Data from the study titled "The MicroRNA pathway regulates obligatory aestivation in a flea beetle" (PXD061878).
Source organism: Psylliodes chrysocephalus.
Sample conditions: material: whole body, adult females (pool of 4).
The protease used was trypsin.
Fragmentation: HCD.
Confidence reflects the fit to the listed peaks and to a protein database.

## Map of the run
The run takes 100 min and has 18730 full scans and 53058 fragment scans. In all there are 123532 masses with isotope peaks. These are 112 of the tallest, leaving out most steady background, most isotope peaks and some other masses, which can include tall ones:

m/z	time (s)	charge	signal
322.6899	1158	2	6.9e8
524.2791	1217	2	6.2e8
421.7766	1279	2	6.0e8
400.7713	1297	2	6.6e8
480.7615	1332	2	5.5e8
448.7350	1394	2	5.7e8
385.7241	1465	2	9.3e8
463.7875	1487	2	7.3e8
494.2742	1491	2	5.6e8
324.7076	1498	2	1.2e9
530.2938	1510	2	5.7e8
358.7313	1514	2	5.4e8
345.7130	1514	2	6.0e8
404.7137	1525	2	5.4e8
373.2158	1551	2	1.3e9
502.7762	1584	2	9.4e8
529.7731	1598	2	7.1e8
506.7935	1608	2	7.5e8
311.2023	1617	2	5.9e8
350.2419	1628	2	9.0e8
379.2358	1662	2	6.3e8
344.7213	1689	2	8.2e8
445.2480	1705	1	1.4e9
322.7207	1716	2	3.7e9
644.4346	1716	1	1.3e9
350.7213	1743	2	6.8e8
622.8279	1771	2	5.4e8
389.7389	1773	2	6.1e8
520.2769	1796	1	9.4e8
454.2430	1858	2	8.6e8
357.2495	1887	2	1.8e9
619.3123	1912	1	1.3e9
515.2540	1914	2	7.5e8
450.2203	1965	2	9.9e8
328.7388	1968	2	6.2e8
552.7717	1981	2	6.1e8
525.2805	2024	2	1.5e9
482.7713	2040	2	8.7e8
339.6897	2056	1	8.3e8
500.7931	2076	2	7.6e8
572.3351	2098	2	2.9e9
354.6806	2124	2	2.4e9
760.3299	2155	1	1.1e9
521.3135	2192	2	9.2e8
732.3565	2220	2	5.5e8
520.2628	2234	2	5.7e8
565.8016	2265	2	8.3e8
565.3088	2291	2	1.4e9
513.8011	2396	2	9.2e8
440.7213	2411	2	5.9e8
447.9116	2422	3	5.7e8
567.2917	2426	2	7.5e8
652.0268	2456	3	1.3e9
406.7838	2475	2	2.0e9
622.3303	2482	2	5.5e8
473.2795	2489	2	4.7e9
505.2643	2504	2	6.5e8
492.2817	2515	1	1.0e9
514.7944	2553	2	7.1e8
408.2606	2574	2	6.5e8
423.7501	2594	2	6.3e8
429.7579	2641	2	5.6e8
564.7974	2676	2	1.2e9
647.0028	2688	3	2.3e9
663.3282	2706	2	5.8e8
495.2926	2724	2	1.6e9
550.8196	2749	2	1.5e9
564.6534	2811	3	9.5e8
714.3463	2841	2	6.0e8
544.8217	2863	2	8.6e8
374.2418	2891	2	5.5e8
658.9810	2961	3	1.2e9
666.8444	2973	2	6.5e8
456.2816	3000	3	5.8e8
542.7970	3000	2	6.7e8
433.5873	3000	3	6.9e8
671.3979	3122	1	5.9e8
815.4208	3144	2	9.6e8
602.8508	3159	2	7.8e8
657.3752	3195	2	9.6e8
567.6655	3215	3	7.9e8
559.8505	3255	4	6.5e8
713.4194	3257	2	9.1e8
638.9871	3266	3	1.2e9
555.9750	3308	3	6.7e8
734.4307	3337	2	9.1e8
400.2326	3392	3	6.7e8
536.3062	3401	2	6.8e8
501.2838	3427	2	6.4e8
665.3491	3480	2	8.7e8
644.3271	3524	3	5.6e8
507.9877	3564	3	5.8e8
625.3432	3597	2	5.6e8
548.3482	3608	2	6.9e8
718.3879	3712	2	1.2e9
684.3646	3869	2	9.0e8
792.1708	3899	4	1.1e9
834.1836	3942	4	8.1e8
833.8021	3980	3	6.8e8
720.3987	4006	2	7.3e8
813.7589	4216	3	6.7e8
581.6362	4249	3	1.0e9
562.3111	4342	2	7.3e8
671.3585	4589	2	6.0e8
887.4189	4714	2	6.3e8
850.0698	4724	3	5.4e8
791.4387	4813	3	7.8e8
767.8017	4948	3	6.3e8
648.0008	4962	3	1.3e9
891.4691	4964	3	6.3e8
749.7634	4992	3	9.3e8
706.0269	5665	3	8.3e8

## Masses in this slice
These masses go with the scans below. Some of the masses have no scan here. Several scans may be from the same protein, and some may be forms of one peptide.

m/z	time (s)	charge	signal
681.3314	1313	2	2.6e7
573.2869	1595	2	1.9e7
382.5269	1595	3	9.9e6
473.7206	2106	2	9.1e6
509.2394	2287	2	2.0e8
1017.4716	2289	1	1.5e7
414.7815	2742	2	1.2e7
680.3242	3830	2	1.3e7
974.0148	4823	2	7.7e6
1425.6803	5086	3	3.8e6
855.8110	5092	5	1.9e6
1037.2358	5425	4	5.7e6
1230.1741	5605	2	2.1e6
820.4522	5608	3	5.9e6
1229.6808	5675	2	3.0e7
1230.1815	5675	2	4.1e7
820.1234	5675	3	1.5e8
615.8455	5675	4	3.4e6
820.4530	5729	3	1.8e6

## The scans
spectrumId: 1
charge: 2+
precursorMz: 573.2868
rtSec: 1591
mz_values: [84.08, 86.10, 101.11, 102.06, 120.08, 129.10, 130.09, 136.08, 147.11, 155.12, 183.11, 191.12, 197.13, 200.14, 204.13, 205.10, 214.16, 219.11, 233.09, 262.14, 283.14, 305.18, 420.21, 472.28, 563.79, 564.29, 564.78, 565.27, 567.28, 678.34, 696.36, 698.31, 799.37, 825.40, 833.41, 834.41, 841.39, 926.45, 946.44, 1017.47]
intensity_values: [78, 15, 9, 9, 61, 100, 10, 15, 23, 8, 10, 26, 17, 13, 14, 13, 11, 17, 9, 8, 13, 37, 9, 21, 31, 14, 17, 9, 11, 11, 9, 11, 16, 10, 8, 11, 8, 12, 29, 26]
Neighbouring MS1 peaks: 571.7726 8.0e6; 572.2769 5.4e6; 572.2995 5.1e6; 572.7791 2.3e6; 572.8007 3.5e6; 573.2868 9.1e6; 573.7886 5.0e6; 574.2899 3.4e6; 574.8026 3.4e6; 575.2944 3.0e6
Peak labels: 147.11 [y1], 204.13 [y2], 305.18 [y3], 420.21 [y4], 567.28 [y5], 698.31 [y6], 799.37 [y7], 946.44 [y8], 1017.47 [y9], 200.14 [b2], 841.39 [b7], 129.10 [y1-H2O], 130.09 [y1-NH3], 183.11 [b2-NH3], 101.11 [a1], 564.29 [precursor-H2O++], 564.78 [precursor-NH3++], 191.12 [int. AF-CO], 219.11 [int. AF], 84.08 [Imm-K-NH3], 120.08 [Imm-F]
Rank 1: KAFTMFDTGK
Conf.: confident, 99%
Other contenders: none
Protein: EF-hand domain-containing protein (PSYICH_LOCUS7317, A0A9P0CXV4)

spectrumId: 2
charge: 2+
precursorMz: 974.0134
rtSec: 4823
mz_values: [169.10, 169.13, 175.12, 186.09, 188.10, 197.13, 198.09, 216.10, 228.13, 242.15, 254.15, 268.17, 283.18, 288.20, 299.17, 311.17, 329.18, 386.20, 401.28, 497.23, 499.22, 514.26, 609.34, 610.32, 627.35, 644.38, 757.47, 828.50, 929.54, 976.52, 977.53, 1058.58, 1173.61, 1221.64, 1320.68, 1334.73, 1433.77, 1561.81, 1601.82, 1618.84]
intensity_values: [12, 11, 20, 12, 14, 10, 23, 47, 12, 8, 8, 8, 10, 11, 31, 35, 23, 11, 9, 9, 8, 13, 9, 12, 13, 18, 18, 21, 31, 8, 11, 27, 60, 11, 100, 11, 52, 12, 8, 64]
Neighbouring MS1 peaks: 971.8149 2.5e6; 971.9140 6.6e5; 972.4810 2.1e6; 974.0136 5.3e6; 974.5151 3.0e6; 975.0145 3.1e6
Peak labels: 175.12 [y1], 288.20 [y2], 401.28 [y3], 644.38 [y5], 828.50 [y7], 929.54 [y8], 1058.58 [y9], 1173.61 [y10], 1320.68 [y11], 1433.77 [y12], 1561.81 [y13], 1618.84 [y14], 216.10 [b2], 329.18 [b3], 386.20 [b4], 514.26 [b5], 627.35 [b6], 1601.82 [y14-NH3], 198.09 [b2-H2O], 311.17 [b3-H2O], 497.23 [b5-NH3], 609.34 [b6-H2O], 610.32 [b6-NH3], 188.10 [a2], 186.09 [int. GQ], 228.13 [int. LN], 242.15 [int. QL], 299.17 [int. IGQ]
Rank 1: NTIGQLFDETALNELIR
Conf.: confident, 99%
Other contenders: none
Protein: EF-hand domain-containing protein (PSYICH_LOCUS7317, A0A9P0CXV4)

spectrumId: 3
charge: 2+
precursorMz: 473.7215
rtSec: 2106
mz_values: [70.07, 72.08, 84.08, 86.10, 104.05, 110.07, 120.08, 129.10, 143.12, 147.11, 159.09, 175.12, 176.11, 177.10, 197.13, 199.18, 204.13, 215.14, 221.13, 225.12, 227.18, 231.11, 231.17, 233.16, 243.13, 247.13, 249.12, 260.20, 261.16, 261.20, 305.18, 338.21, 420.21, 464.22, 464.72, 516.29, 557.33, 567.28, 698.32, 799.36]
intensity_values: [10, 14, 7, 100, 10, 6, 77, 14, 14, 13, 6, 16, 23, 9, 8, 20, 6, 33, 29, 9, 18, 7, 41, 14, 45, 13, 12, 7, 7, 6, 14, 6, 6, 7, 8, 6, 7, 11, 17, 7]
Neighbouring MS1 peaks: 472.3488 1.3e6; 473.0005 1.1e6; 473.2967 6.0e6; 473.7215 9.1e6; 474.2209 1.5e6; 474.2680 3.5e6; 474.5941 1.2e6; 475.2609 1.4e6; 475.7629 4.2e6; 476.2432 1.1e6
Against scan 1, the neutral mass is about 199.13 Da lighter. The peaks in common include that scan's y1, y2, y3, y4, y5, y6 and y7.
Peak labels: 147.11 [y1], 204.13 [y2], 305.18 [y3], 420.21 [y4], 567.28 [y5], 698.32 [y6], 799.36 [y7], 249.12 [b2], 129.10 [y1-H2O], 231.11 [b2-H2O], 221.13 [a2], 464.72 [precursor-H2O++], 84.08 [Imm-K-NH3], 104.05 [Imm-M], 120.08 [Imm-F]
Rank 1: FTMFDTGK
Conf.: confident, 99%
Other contenders: none
Protein: EF-hand domain-containing protein (PSYICH_LOCUS7317, A0A9P0CXV4)

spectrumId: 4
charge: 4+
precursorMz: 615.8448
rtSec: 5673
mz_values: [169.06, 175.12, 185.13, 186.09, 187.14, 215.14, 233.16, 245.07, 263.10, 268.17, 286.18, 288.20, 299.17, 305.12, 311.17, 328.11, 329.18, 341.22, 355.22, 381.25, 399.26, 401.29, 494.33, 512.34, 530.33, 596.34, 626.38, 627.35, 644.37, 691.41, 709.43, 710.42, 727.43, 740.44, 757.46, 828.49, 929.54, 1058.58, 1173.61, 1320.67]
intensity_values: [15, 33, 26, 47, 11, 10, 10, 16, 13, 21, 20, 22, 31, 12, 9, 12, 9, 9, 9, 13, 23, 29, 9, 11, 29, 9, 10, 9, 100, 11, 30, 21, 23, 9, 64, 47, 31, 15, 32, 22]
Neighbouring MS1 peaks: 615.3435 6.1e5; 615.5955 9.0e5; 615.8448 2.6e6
Peak labels: 175.12 [y1], 288.20 [y2], 401.29 [y3], 530.33 [y4], 644.37 [y5], 757.46 [y6], 828.49 [y7], 929.54 [y8], 1058.58 [y9], 1173.61 [y10], 1320.67 [y11], 185.13 [b2], 286.18 [b3], 399.26 [b4], 512.34 [b5], 626.38 [b6], 727.43 [b7], 627.35 [y5-NH3], 740.44 [y6-NH3], 268.17 [b3-H2O], 381.25 [b4-H2O], 494.33 [b5-H2O], 709.43 [b7-H2O], 710.42 [b7-NH3], 186.09 [int. GQ], 187.14 [int. TI-CO], 215.14 [int. TI], 245.07 [int. DE], 263.10 [int. FD], 299.17 [int. IGQ], 311.17 [int. LNT-H2O], 329.18 [int. LNT], 341.22 [int. ILN]
Rank 1: IATILNTIGQLFDETALNELIR as its M+2 isotope
Conf.: confident, 98%
Other contenders: none
Protein: EF-hand domain-containing protein (PSYICH_LOCUS7317, A0A9P0CXV4)

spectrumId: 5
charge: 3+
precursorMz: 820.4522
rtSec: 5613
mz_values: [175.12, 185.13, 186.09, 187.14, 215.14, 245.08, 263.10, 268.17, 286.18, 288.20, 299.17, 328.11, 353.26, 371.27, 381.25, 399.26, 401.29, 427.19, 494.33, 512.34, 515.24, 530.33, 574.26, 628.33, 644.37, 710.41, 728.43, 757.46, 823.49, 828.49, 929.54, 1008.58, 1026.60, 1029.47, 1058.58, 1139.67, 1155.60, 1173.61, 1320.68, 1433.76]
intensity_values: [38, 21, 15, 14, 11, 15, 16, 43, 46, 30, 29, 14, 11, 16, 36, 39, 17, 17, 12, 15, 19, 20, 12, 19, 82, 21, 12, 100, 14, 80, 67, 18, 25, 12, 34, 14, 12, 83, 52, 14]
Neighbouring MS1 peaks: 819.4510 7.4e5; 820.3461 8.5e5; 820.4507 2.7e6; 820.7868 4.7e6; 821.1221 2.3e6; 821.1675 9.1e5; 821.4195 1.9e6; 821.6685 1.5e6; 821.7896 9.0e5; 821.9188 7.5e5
Against scan 2, the neutral mass is about 512.32 Da heavier. The peaks in common include that scan's y3, y5, y7, y8, y9, y10, y11 and y12. Moved by the same mass: scan 2's b2 to 728.43 (b7 here), b6 to 1139.67 (b11 here).
Peak labels: 175.12 [y1], 288.20 [y2], 401.29 [y3], 530.33 [y4], 644.37 [y5], 757.46 [y6], 828.49 [y7], 929.54 [y8], 1058.58 [y9], 1173.61 [y10], 1320.68 [y11], 1433.76 [y12], 185.13 [b2], 286.18 [b3], 399.26 [b4], 512.34 [b5], 728.43 [b7], 1139.67 [b11], 1155.60 [y10-H2O], 268.17 [b3-H2O], 381.25 [b4-H2O], 494.33 [b5-H2O], 710.41 [b7-H2O], 823.49 [b8-H2O], 1008.58 [b10-H2O], 371.27 [a4], 186.09 [int. GQ], 187.14 [int. TI-CO], 215.14 [int. TI], 245.08 [int. DE], 263.10 [int. FD], 299.17 [int. IGQ]
Rank 1: IATILN(deam)TIGQLFDETALNELIR
Conf.: probable, 90%
Other contenders: none
Protein: EF-hand domain-containing protein (PSYICH_LOCUS7317, A0A9P0CXV4)

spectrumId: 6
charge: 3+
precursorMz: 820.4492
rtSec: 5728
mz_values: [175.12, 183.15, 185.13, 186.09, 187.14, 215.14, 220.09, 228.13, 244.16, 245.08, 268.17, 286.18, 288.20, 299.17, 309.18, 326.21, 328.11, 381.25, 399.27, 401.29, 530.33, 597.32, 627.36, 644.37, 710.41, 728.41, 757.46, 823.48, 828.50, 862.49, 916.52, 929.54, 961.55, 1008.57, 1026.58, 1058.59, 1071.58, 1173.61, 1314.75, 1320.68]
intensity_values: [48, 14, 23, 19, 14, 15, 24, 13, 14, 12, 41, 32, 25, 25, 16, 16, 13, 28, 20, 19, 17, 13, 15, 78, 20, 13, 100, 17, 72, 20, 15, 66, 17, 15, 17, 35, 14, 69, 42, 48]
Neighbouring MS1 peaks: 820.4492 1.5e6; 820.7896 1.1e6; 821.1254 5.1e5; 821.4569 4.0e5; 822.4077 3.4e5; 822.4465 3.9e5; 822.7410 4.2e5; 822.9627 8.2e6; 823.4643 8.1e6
The same precursor as scan 5, but 2 min later. Recurring here: scan 5's y4, y5, y6, y7, y8, y9, y10 and y11.
Peak labels: 175.12 [y1], 288.20 [y2], 401.29 [y3], 530.33 [y4], 644.37 [y5], 757.46 [y6], 828.50 [y7], 929.54 [y8], 1058.59 [y9], 1173.61 [y10], 1320.68 [y11], 185.13 [b2], 286.18 [b3], 728.41 [b7], 1026.58 [b10], 268.17 [b3-H2O], 381.25 [b4-H2O], 710.41 [b7-H2O], 1008.57 [b10-H2O], 186.09 [int. GQ], 187.14 [int. TI-CO], 215.14 [int. TI], 228.13 [int. LN], 245.08 [int. DE], 299.17 [int. IGQ]
Rank 1: IATILN(deam)TIGQLFDETALNELIR
Conf.: probable, 90%
Other contenders: none
Protein: EF-hand domain-containing protein (PSYICH_LOCUS7317, A0A9P0CXV4)

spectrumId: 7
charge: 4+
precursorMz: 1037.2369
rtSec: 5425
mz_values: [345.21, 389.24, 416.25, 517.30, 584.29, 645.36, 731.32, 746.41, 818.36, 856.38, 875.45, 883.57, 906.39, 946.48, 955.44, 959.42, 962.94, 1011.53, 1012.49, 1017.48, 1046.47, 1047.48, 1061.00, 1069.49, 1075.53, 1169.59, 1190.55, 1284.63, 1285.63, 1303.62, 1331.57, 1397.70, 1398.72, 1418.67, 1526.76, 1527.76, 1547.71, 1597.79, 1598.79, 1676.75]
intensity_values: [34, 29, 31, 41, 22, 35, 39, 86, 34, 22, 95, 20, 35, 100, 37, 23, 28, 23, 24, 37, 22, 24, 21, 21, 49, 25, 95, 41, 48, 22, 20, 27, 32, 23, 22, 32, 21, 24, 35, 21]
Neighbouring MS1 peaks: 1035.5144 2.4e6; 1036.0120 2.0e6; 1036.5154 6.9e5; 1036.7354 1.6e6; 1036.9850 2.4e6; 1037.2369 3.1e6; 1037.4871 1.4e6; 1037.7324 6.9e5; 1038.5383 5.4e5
Peak labels: 389.24 [y3], 517.30 [y4], 645.36 [y5], 746.41 [y6], 875.45 [y7], 946.48 [y8], 1075.53 [y9], 1190.55 [y10], 1303.62 [y11], 1418.67 [y12], 1547.71 [y13], 1676.75 [y14], 1017.48 [y17++], 1061.00 [y18++], 856.38 [b8], 955.44 [b9], 1069.49 [b10], 1331.57 [b12], 906.39 [b16++], 962.94 [b17++], 1285.63 [y11-H2O], 1047.48 [b19-NH3++], 731.32 [int. PFLEED]
Rank 1: NDPDKTGQVNFDGFFEIVSPFLEEDLDEAETQQELK as its M+2 isotope
Conf.: confident, 99%
Other contenders: none
Protein: EF-hand domain-containing protein (PSYICH_LOCUS7317, A0A9P0CXV4)

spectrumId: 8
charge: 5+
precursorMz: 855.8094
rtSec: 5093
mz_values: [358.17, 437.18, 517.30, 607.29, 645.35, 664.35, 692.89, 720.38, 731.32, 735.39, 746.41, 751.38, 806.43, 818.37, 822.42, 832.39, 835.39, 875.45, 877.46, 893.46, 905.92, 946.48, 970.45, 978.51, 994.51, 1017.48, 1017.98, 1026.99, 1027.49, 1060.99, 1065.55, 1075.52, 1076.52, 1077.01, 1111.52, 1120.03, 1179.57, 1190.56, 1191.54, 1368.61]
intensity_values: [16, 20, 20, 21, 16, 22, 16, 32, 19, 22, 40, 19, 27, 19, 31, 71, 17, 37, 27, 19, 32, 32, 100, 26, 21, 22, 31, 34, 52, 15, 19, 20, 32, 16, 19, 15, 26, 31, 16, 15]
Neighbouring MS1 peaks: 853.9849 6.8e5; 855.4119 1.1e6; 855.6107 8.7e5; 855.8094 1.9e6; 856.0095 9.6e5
Peak labels: 517.30 [y4], 645.35 [y5], 746.41 [y6], 875.45 [y7], 946.48 [y8], 1075.52 [y9], 1190.56 [y10], 1017.48 [y17++], 1060.99 [y18++], 358.17 [b3], 832.39 [b15++], 905.92 [b16++], 970.45 [b17++], 1026.99 [b18++], 1076.52 [b19++], 1120.03 [b20++], 1179.57 [b11-H2O], 1017.98 [b18-H2O++], 1111.52 [b20-NH3++], 731.32 [int. PFLEED], 1027.49 [b18++ M+1]
Rank 1: KNDPDKTGQVNFDGFFEIVSPFLEEDLDEAETQQELK as its M+3 isotope
Conf.: probable, 90%
Other contenders: none
Protein: EF-hand domain-containing protein (PSYICH_LOCUS7317, A0A9P0CXV4)

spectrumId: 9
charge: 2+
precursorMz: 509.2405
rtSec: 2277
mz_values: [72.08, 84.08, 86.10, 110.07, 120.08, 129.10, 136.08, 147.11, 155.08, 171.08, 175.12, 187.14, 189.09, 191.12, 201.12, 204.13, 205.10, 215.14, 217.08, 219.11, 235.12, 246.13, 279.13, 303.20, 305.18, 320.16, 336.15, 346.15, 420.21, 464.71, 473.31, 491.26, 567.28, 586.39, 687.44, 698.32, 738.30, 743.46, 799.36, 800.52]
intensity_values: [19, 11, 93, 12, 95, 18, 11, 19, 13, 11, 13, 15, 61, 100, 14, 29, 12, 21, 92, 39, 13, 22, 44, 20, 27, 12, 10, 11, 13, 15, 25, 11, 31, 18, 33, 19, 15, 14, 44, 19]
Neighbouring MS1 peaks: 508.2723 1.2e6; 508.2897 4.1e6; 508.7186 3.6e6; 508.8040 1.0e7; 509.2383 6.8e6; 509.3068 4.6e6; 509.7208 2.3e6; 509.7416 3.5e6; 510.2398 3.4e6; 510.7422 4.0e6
Compared with scan 3, the neutral mass is about 71.04 Da heavier. Recurring here: that scan's y1, y2, y3, y4, y5, y6 and y7. Moved by the same mass: scan 3's b2 to 320.16 (b3 here).
Peak labels: 147.11 [y1], 204.13 [y2], 305.18 [y3], 420.21 [y4], 567.28 [y5], 698.32 [y6], 799.36 [y7], 219.11 [b2], 320.16 [b3], 129.10 [y1-H2O], 464.71 [y8-H2O++], 191.12 [a2], 84.08 [Imm-K-NH3], 120.08 [Imm-F]
Rank 1: AFTMFDTGK
Conf.: confident, 99%
Other contenders: none
Protein: EF-hand domain-containing protein (PSYICH_LOCUS7317, A0A9P0CXV4)

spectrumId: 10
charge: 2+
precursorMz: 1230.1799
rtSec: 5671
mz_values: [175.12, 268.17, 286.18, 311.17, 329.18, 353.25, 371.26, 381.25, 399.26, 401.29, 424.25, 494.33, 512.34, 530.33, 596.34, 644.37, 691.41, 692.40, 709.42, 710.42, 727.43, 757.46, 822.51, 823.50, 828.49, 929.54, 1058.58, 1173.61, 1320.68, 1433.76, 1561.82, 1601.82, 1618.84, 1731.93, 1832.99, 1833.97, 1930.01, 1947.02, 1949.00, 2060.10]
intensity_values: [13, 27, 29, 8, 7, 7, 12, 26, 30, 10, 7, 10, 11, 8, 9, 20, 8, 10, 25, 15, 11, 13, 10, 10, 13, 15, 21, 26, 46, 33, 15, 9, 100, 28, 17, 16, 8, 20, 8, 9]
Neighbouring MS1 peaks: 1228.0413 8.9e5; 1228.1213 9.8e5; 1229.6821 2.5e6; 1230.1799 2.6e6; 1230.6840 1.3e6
Peak labels: 175.12 [y1], 401.29 [y3], 530.33 [y4], 644.37 [y5], 757.46 [y6], 828.49 [y7], 929.54 [y8], 1058.58 [y9], 1173.61 [y10], 1320.68 [y11], 1433.76 [y12], 1561.82 [y13], 1618.84 [y14], 1731.93 [y15], 1832.99 [y16], 1947.02 [y17], 2060.10 [y18], 286.18 [b3], 399.26 [b4], 512.34 [b5], 727.43 [b7], 1601.82 [y14-NH3], 1930.01 [y17-NH3], 268.17 [b3-H2O], 381.25 [b4-H2O], 494.33 [b5-H2O], 709.42 [b7-H2O], 822.51 [b8-H2O], 371.26 [a4], 311.17 [int. LNT-H2O], 329.18 [int. LNT]
Rank 1: IATILNTIGQLFDETALNELIR as its M+1 isotope
Conf.: confident, 99%
Other contenders: none
Protein: EF-hand domain-containing protein (PSYICH_LOCUS7317, A0A9P0CXV4)

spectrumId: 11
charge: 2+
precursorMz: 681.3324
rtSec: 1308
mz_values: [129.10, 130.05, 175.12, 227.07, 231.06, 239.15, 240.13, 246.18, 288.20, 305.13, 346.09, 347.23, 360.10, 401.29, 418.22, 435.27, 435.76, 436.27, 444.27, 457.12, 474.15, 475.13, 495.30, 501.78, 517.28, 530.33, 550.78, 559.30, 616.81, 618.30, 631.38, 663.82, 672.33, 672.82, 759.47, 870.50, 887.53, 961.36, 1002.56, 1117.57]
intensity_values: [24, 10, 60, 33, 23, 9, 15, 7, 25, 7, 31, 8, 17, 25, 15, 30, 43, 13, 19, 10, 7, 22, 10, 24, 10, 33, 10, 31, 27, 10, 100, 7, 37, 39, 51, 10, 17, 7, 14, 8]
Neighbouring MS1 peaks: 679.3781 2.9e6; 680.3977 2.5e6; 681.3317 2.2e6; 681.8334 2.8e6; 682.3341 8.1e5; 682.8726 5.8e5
Peak labels: 175.12 [y1], 288.20 [y2], 401.29 [y3], 530.33 [y4], 631.38 [y5], 759.47 [y6], 887.53 [y7], 444.27 [y7++], 1002.56 [y8], 501.78 [y8++], 1117.57 [y9], 559.30 [y9++], 616.81 [y10++], 130.05 [b1], 360.10 [b3], 475.13 [b4], 961.36 [b8], 870.50 [y7-NH3], 435.27 [y7-H2O++], 435.76 [y7-NH3++], 550.78 [y9-NH3++], 227.07 [b2-H2O], 457.12 [b4-H2O], 672.33 [precursor-H2O++], 672.82 [precursor-NH3++], 231.06 [int. DD], 346.09 [int. DDD], 474.15 [int. DDDQ]
Rank 1: (ac)-SDDDQKTEIIR
Conf.: confident, 99%
Other contenders: none
Protein: EF-hand domain-containing protein (PSYICH_LOCUS7317, A0A9P0CXV4)

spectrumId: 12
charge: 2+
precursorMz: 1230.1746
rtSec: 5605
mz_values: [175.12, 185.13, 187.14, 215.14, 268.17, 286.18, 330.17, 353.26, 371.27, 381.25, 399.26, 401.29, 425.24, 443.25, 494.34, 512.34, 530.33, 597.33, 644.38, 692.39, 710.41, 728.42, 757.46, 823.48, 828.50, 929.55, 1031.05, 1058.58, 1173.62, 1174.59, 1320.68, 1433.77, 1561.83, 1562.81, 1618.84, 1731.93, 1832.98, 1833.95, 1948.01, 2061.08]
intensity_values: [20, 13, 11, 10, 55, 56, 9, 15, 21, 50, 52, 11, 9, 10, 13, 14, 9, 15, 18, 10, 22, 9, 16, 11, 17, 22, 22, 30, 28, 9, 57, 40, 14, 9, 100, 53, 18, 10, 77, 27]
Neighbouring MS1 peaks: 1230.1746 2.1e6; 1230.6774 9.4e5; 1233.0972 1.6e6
Same neutral mass as scan 5, in a different charge state and at about the same time. Shared peaks include scan 5's y5, y6, y7, y8, y9, y10, y11 and y12.
Peak labels: 175.12 [y1], 401.29 [y3], 530.33 [y4], 644.38 [y5], 757.46 [y6], 828.50 [y7], 929.55 [y8], 1058.58 [y9], 1173.62 [y10], 1320.68 [y11], 1433.77 [y12], 1561.83 [y13], 1618.84 [y14], 1731.93 [y15], 1832.98 [y16], 1948.01 [y17], 2061.08 [y18], 1031.05 [y18++], 185.13 [b2], 286.18 [b3], 399.26 [b4], 512.34 [b5], 728.42 [b7], 268.17 [b3-H2O], 381.25 [b4-H2O], 494.34 [b5-H2O], 710.41 [b7-H2O], 823.48 [b8-H2O], 371.27 [a4], 187.14 [int. TI-CO], 215.14 [int. TI], 330.17 [int. LN(deam)T], 443.25 [int. TILN(deam)]
Rank 1: IATILN(deam)TIGQLFDETALNELIR
Conf.: confident, 98%
Other contenders: none
Protein: EF-hand domain-containing protein (PSYICH_LOCUS7317, A0A9P0CXV4)

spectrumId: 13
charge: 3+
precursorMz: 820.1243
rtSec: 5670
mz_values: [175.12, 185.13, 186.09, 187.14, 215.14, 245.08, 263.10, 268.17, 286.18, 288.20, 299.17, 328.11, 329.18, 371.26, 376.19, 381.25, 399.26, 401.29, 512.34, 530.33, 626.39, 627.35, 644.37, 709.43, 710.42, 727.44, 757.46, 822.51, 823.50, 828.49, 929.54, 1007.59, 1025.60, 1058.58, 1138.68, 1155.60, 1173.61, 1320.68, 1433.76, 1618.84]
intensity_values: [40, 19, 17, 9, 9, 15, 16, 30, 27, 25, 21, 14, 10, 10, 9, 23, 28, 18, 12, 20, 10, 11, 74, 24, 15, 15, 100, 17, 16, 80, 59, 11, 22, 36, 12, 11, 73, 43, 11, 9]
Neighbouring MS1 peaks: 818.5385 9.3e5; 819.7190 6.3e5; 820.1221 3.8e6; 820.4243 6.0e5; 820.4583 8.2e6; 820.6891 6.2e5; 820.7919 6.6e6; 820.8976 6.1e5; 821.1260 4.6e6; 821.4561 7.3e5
Compared with scan 6, the neutral mass is about 0.97 Da lighter. Recurring here: scan 6's y4, y5, y6, y7, y8, y9, y10 and y11. Moved by the same mass: scan 6's b7 to 727.44, b10 to 1025.60.
Peak labels: 175.12 [y1], 288.20 [y2], 401.29 [y3], 530.33 [y4], 644.37 [y5], 757.46 [y6], 828.49 [y7], 929.54 [y8], 1058.58 [y9], 1173.61 [y10], 1320.68 [y11], 1433.76 [y12], 1618.84 [y14], 185.13 [b2], 286.18 [b3], 399.26 [b4], 512.34 [b5], 626.39 [b6], 727.44 [b7], 1025.60 [b10], 1138.68 [b11], 627.35 [y5-NH3], 1155.60 [y10-H2O], 268.17 [b3-H2O], 381.25 [b4-H2O], 709.43 [b7-H2O], 822.51 [b8-H2O], 823.50 [b8-NH3], 1007.59 [b10-H2O], 371.26 [a4], 186.09 [int. GQ], 187.14 [int. TI-CO], 215.14 [int. TI], 245.08 [int. DE], 263.10 [int. FD], 299.17 [int. IGQ], 329.18 [int. LNT], 376.19 [int. LFD]
Rank 1: IATILNTIGQLFDETALNELIR
Conf.: confident, 99%
Other contenders: none
Protein: EF-hand domain-containing protein (PSYICH_LOCUS7317, A0A9P0CXV4)

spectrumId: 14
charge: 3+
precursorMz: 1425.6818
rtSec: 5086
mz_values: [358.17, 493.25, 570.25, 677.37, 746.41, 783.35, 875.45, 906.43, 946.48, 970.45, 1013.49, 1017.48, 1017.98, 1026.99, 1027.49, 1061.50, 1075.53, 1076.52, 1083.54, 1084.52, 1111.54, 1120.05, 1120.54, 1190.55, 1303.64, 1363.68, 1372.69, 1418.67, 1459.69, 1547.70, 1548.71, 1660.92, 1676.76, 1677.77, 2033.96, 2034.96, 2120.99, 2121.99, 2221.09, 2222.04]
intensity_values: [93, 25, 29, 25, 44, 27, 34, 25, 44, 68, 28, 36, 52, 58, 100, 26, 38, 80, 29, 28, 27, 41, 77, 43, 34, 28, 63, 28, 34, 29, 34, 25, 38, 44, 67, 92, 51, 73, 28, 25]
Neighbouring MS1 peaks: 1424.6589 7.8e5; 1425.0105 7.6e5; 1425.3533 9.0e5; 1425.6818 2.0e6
Peak labels: 746.41 [y6], 875.45 [y7], 946.48 [y8], 1075.53 [y9], 1190.55 [y10], 1303.64 [y11], 1418.67 [y12], 1547.70 [y13], 1676.76 [y14], 2033.96 [y17], 1017.48 [y17++], 2120.99 [y18], 358.17 [b3], 570.25 [b5], 1083.54 [b10], 1459.69 [b13], 970.45 [b17++], 1026.99 [b18++], 1076.52 [b19++], 1120.05 [b20++], 2034.96 [b18-H2O], 1017.98 [b18-H2O++], 2221.09 [b20-H2O], 2222.04 [b20-NH3], 1111.54 [b20-NH3++], 1027.49 [b18++ M+1], 1120.54 [b20++ M+1], 1548.71 [y13 M+1], 1677.77 [y14 M+1], 2121.99 [y18 M+1]
Rank 1: KNDPDKTGQVNFDGFFEIVSPFLEEDLDEAETQQELK as its M+3 isotope
Conf.: probable, 90%
Other contenders: none
Protein: EF-hand domain-containing protein (PSYICH_LOCUS7317, A0A9P0CXV4)

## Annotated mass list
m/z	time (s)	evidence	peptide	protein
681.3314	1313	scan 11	(ac)-SDDDQKTEIIR	EF-hand domain-containing protein (A0A9P0CXV4)
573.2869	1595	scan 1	KAFTMFDTGK	EF-hand domain-containing protein (A0A9P0CXV4)
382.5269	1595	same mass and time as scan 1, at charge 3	KAFTMFDTGK	EF-hand domain-containing protein (A0A9P0CXV4)
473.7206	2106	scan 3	FTMFDTGK	EF-hand domain-containing protein (A0A9P0CXV4)
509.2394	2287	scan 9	AFTMFDTGK	EF-hand domain-containing protein (A0A9P0CXV4)
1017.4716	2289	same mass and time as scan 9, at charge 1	AFTMFDTGK	EF-hand domain-containing protein (A0A9P0CXV4)
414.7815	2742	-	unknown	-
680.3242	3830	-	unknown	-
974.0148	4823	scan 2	NTIGQLFDETALNELIR	EF-hand domain-containing protein (A0A9P0CXV4)
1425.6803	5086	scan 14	KNDPDKTGQVNFDGFFEIVSPFLEEDLDEAETQQELK as its M+3 isotope	EF-hand domain-containing protein (A0A9P0CXV4)
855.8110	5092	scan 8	KNDPDKTGQVNFDGFFEIVSPFLEEDLDEAETQQELK as its M+3 isotope	EF-hand domain-containing protein (A0A9P0CXV4)
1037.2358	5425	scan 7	NDPDKTGQVNFDGFFEIVSPFLEEDLDEAETQQELK as its M+2 isotope	EF-hand domain-containing protein (A0A9P0CXV4)
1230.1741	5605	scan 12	IATILN(deam)TIGQLFDETALNELIR	EF-hand domain-containing protein (A0A9P0CXV4)
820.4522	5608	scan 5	IATILN(deam)TIGQLFDETALNELIR	EF-hand domain-containing protein (A0A9P0CXV4)
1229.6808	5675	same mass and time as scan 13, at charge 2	IATILNTIGQLFDETALNELIR	EF-hand domain-containing protein (A0A9P0CXV4)
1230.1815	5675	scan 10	IATILNTIGQLFDETALNELIR as its M+1 isotope	EF-hand domain-containing protein (A0A9P0CXV4)
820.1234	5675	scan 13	IATILNTIGQLFDETALNELIR	EF-hand domain-containing protein (A0A9P0CXV4)
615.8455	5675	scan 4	IATILNTIGQLFDETALNELIR as its M+2 isotope	EF-hand domain-containing protein (A0A9P0CXV4)
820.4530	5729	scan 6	IATILN(deam)TIGQLFDETALNELIR	EF-hand domain-containing protein (A0A9P0CXV4)

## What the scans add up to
- Scans 1, 2, 3, 4, 5, 6, 7, 8, 9, 10, 11, 12, 13 and 14: 8 peptides of EF-hand domain-containing protein (PSYICH_LOCUS7317, A0A9P0CXV4). These scans cover residues 2-22 and 31-89 of its 165 residues.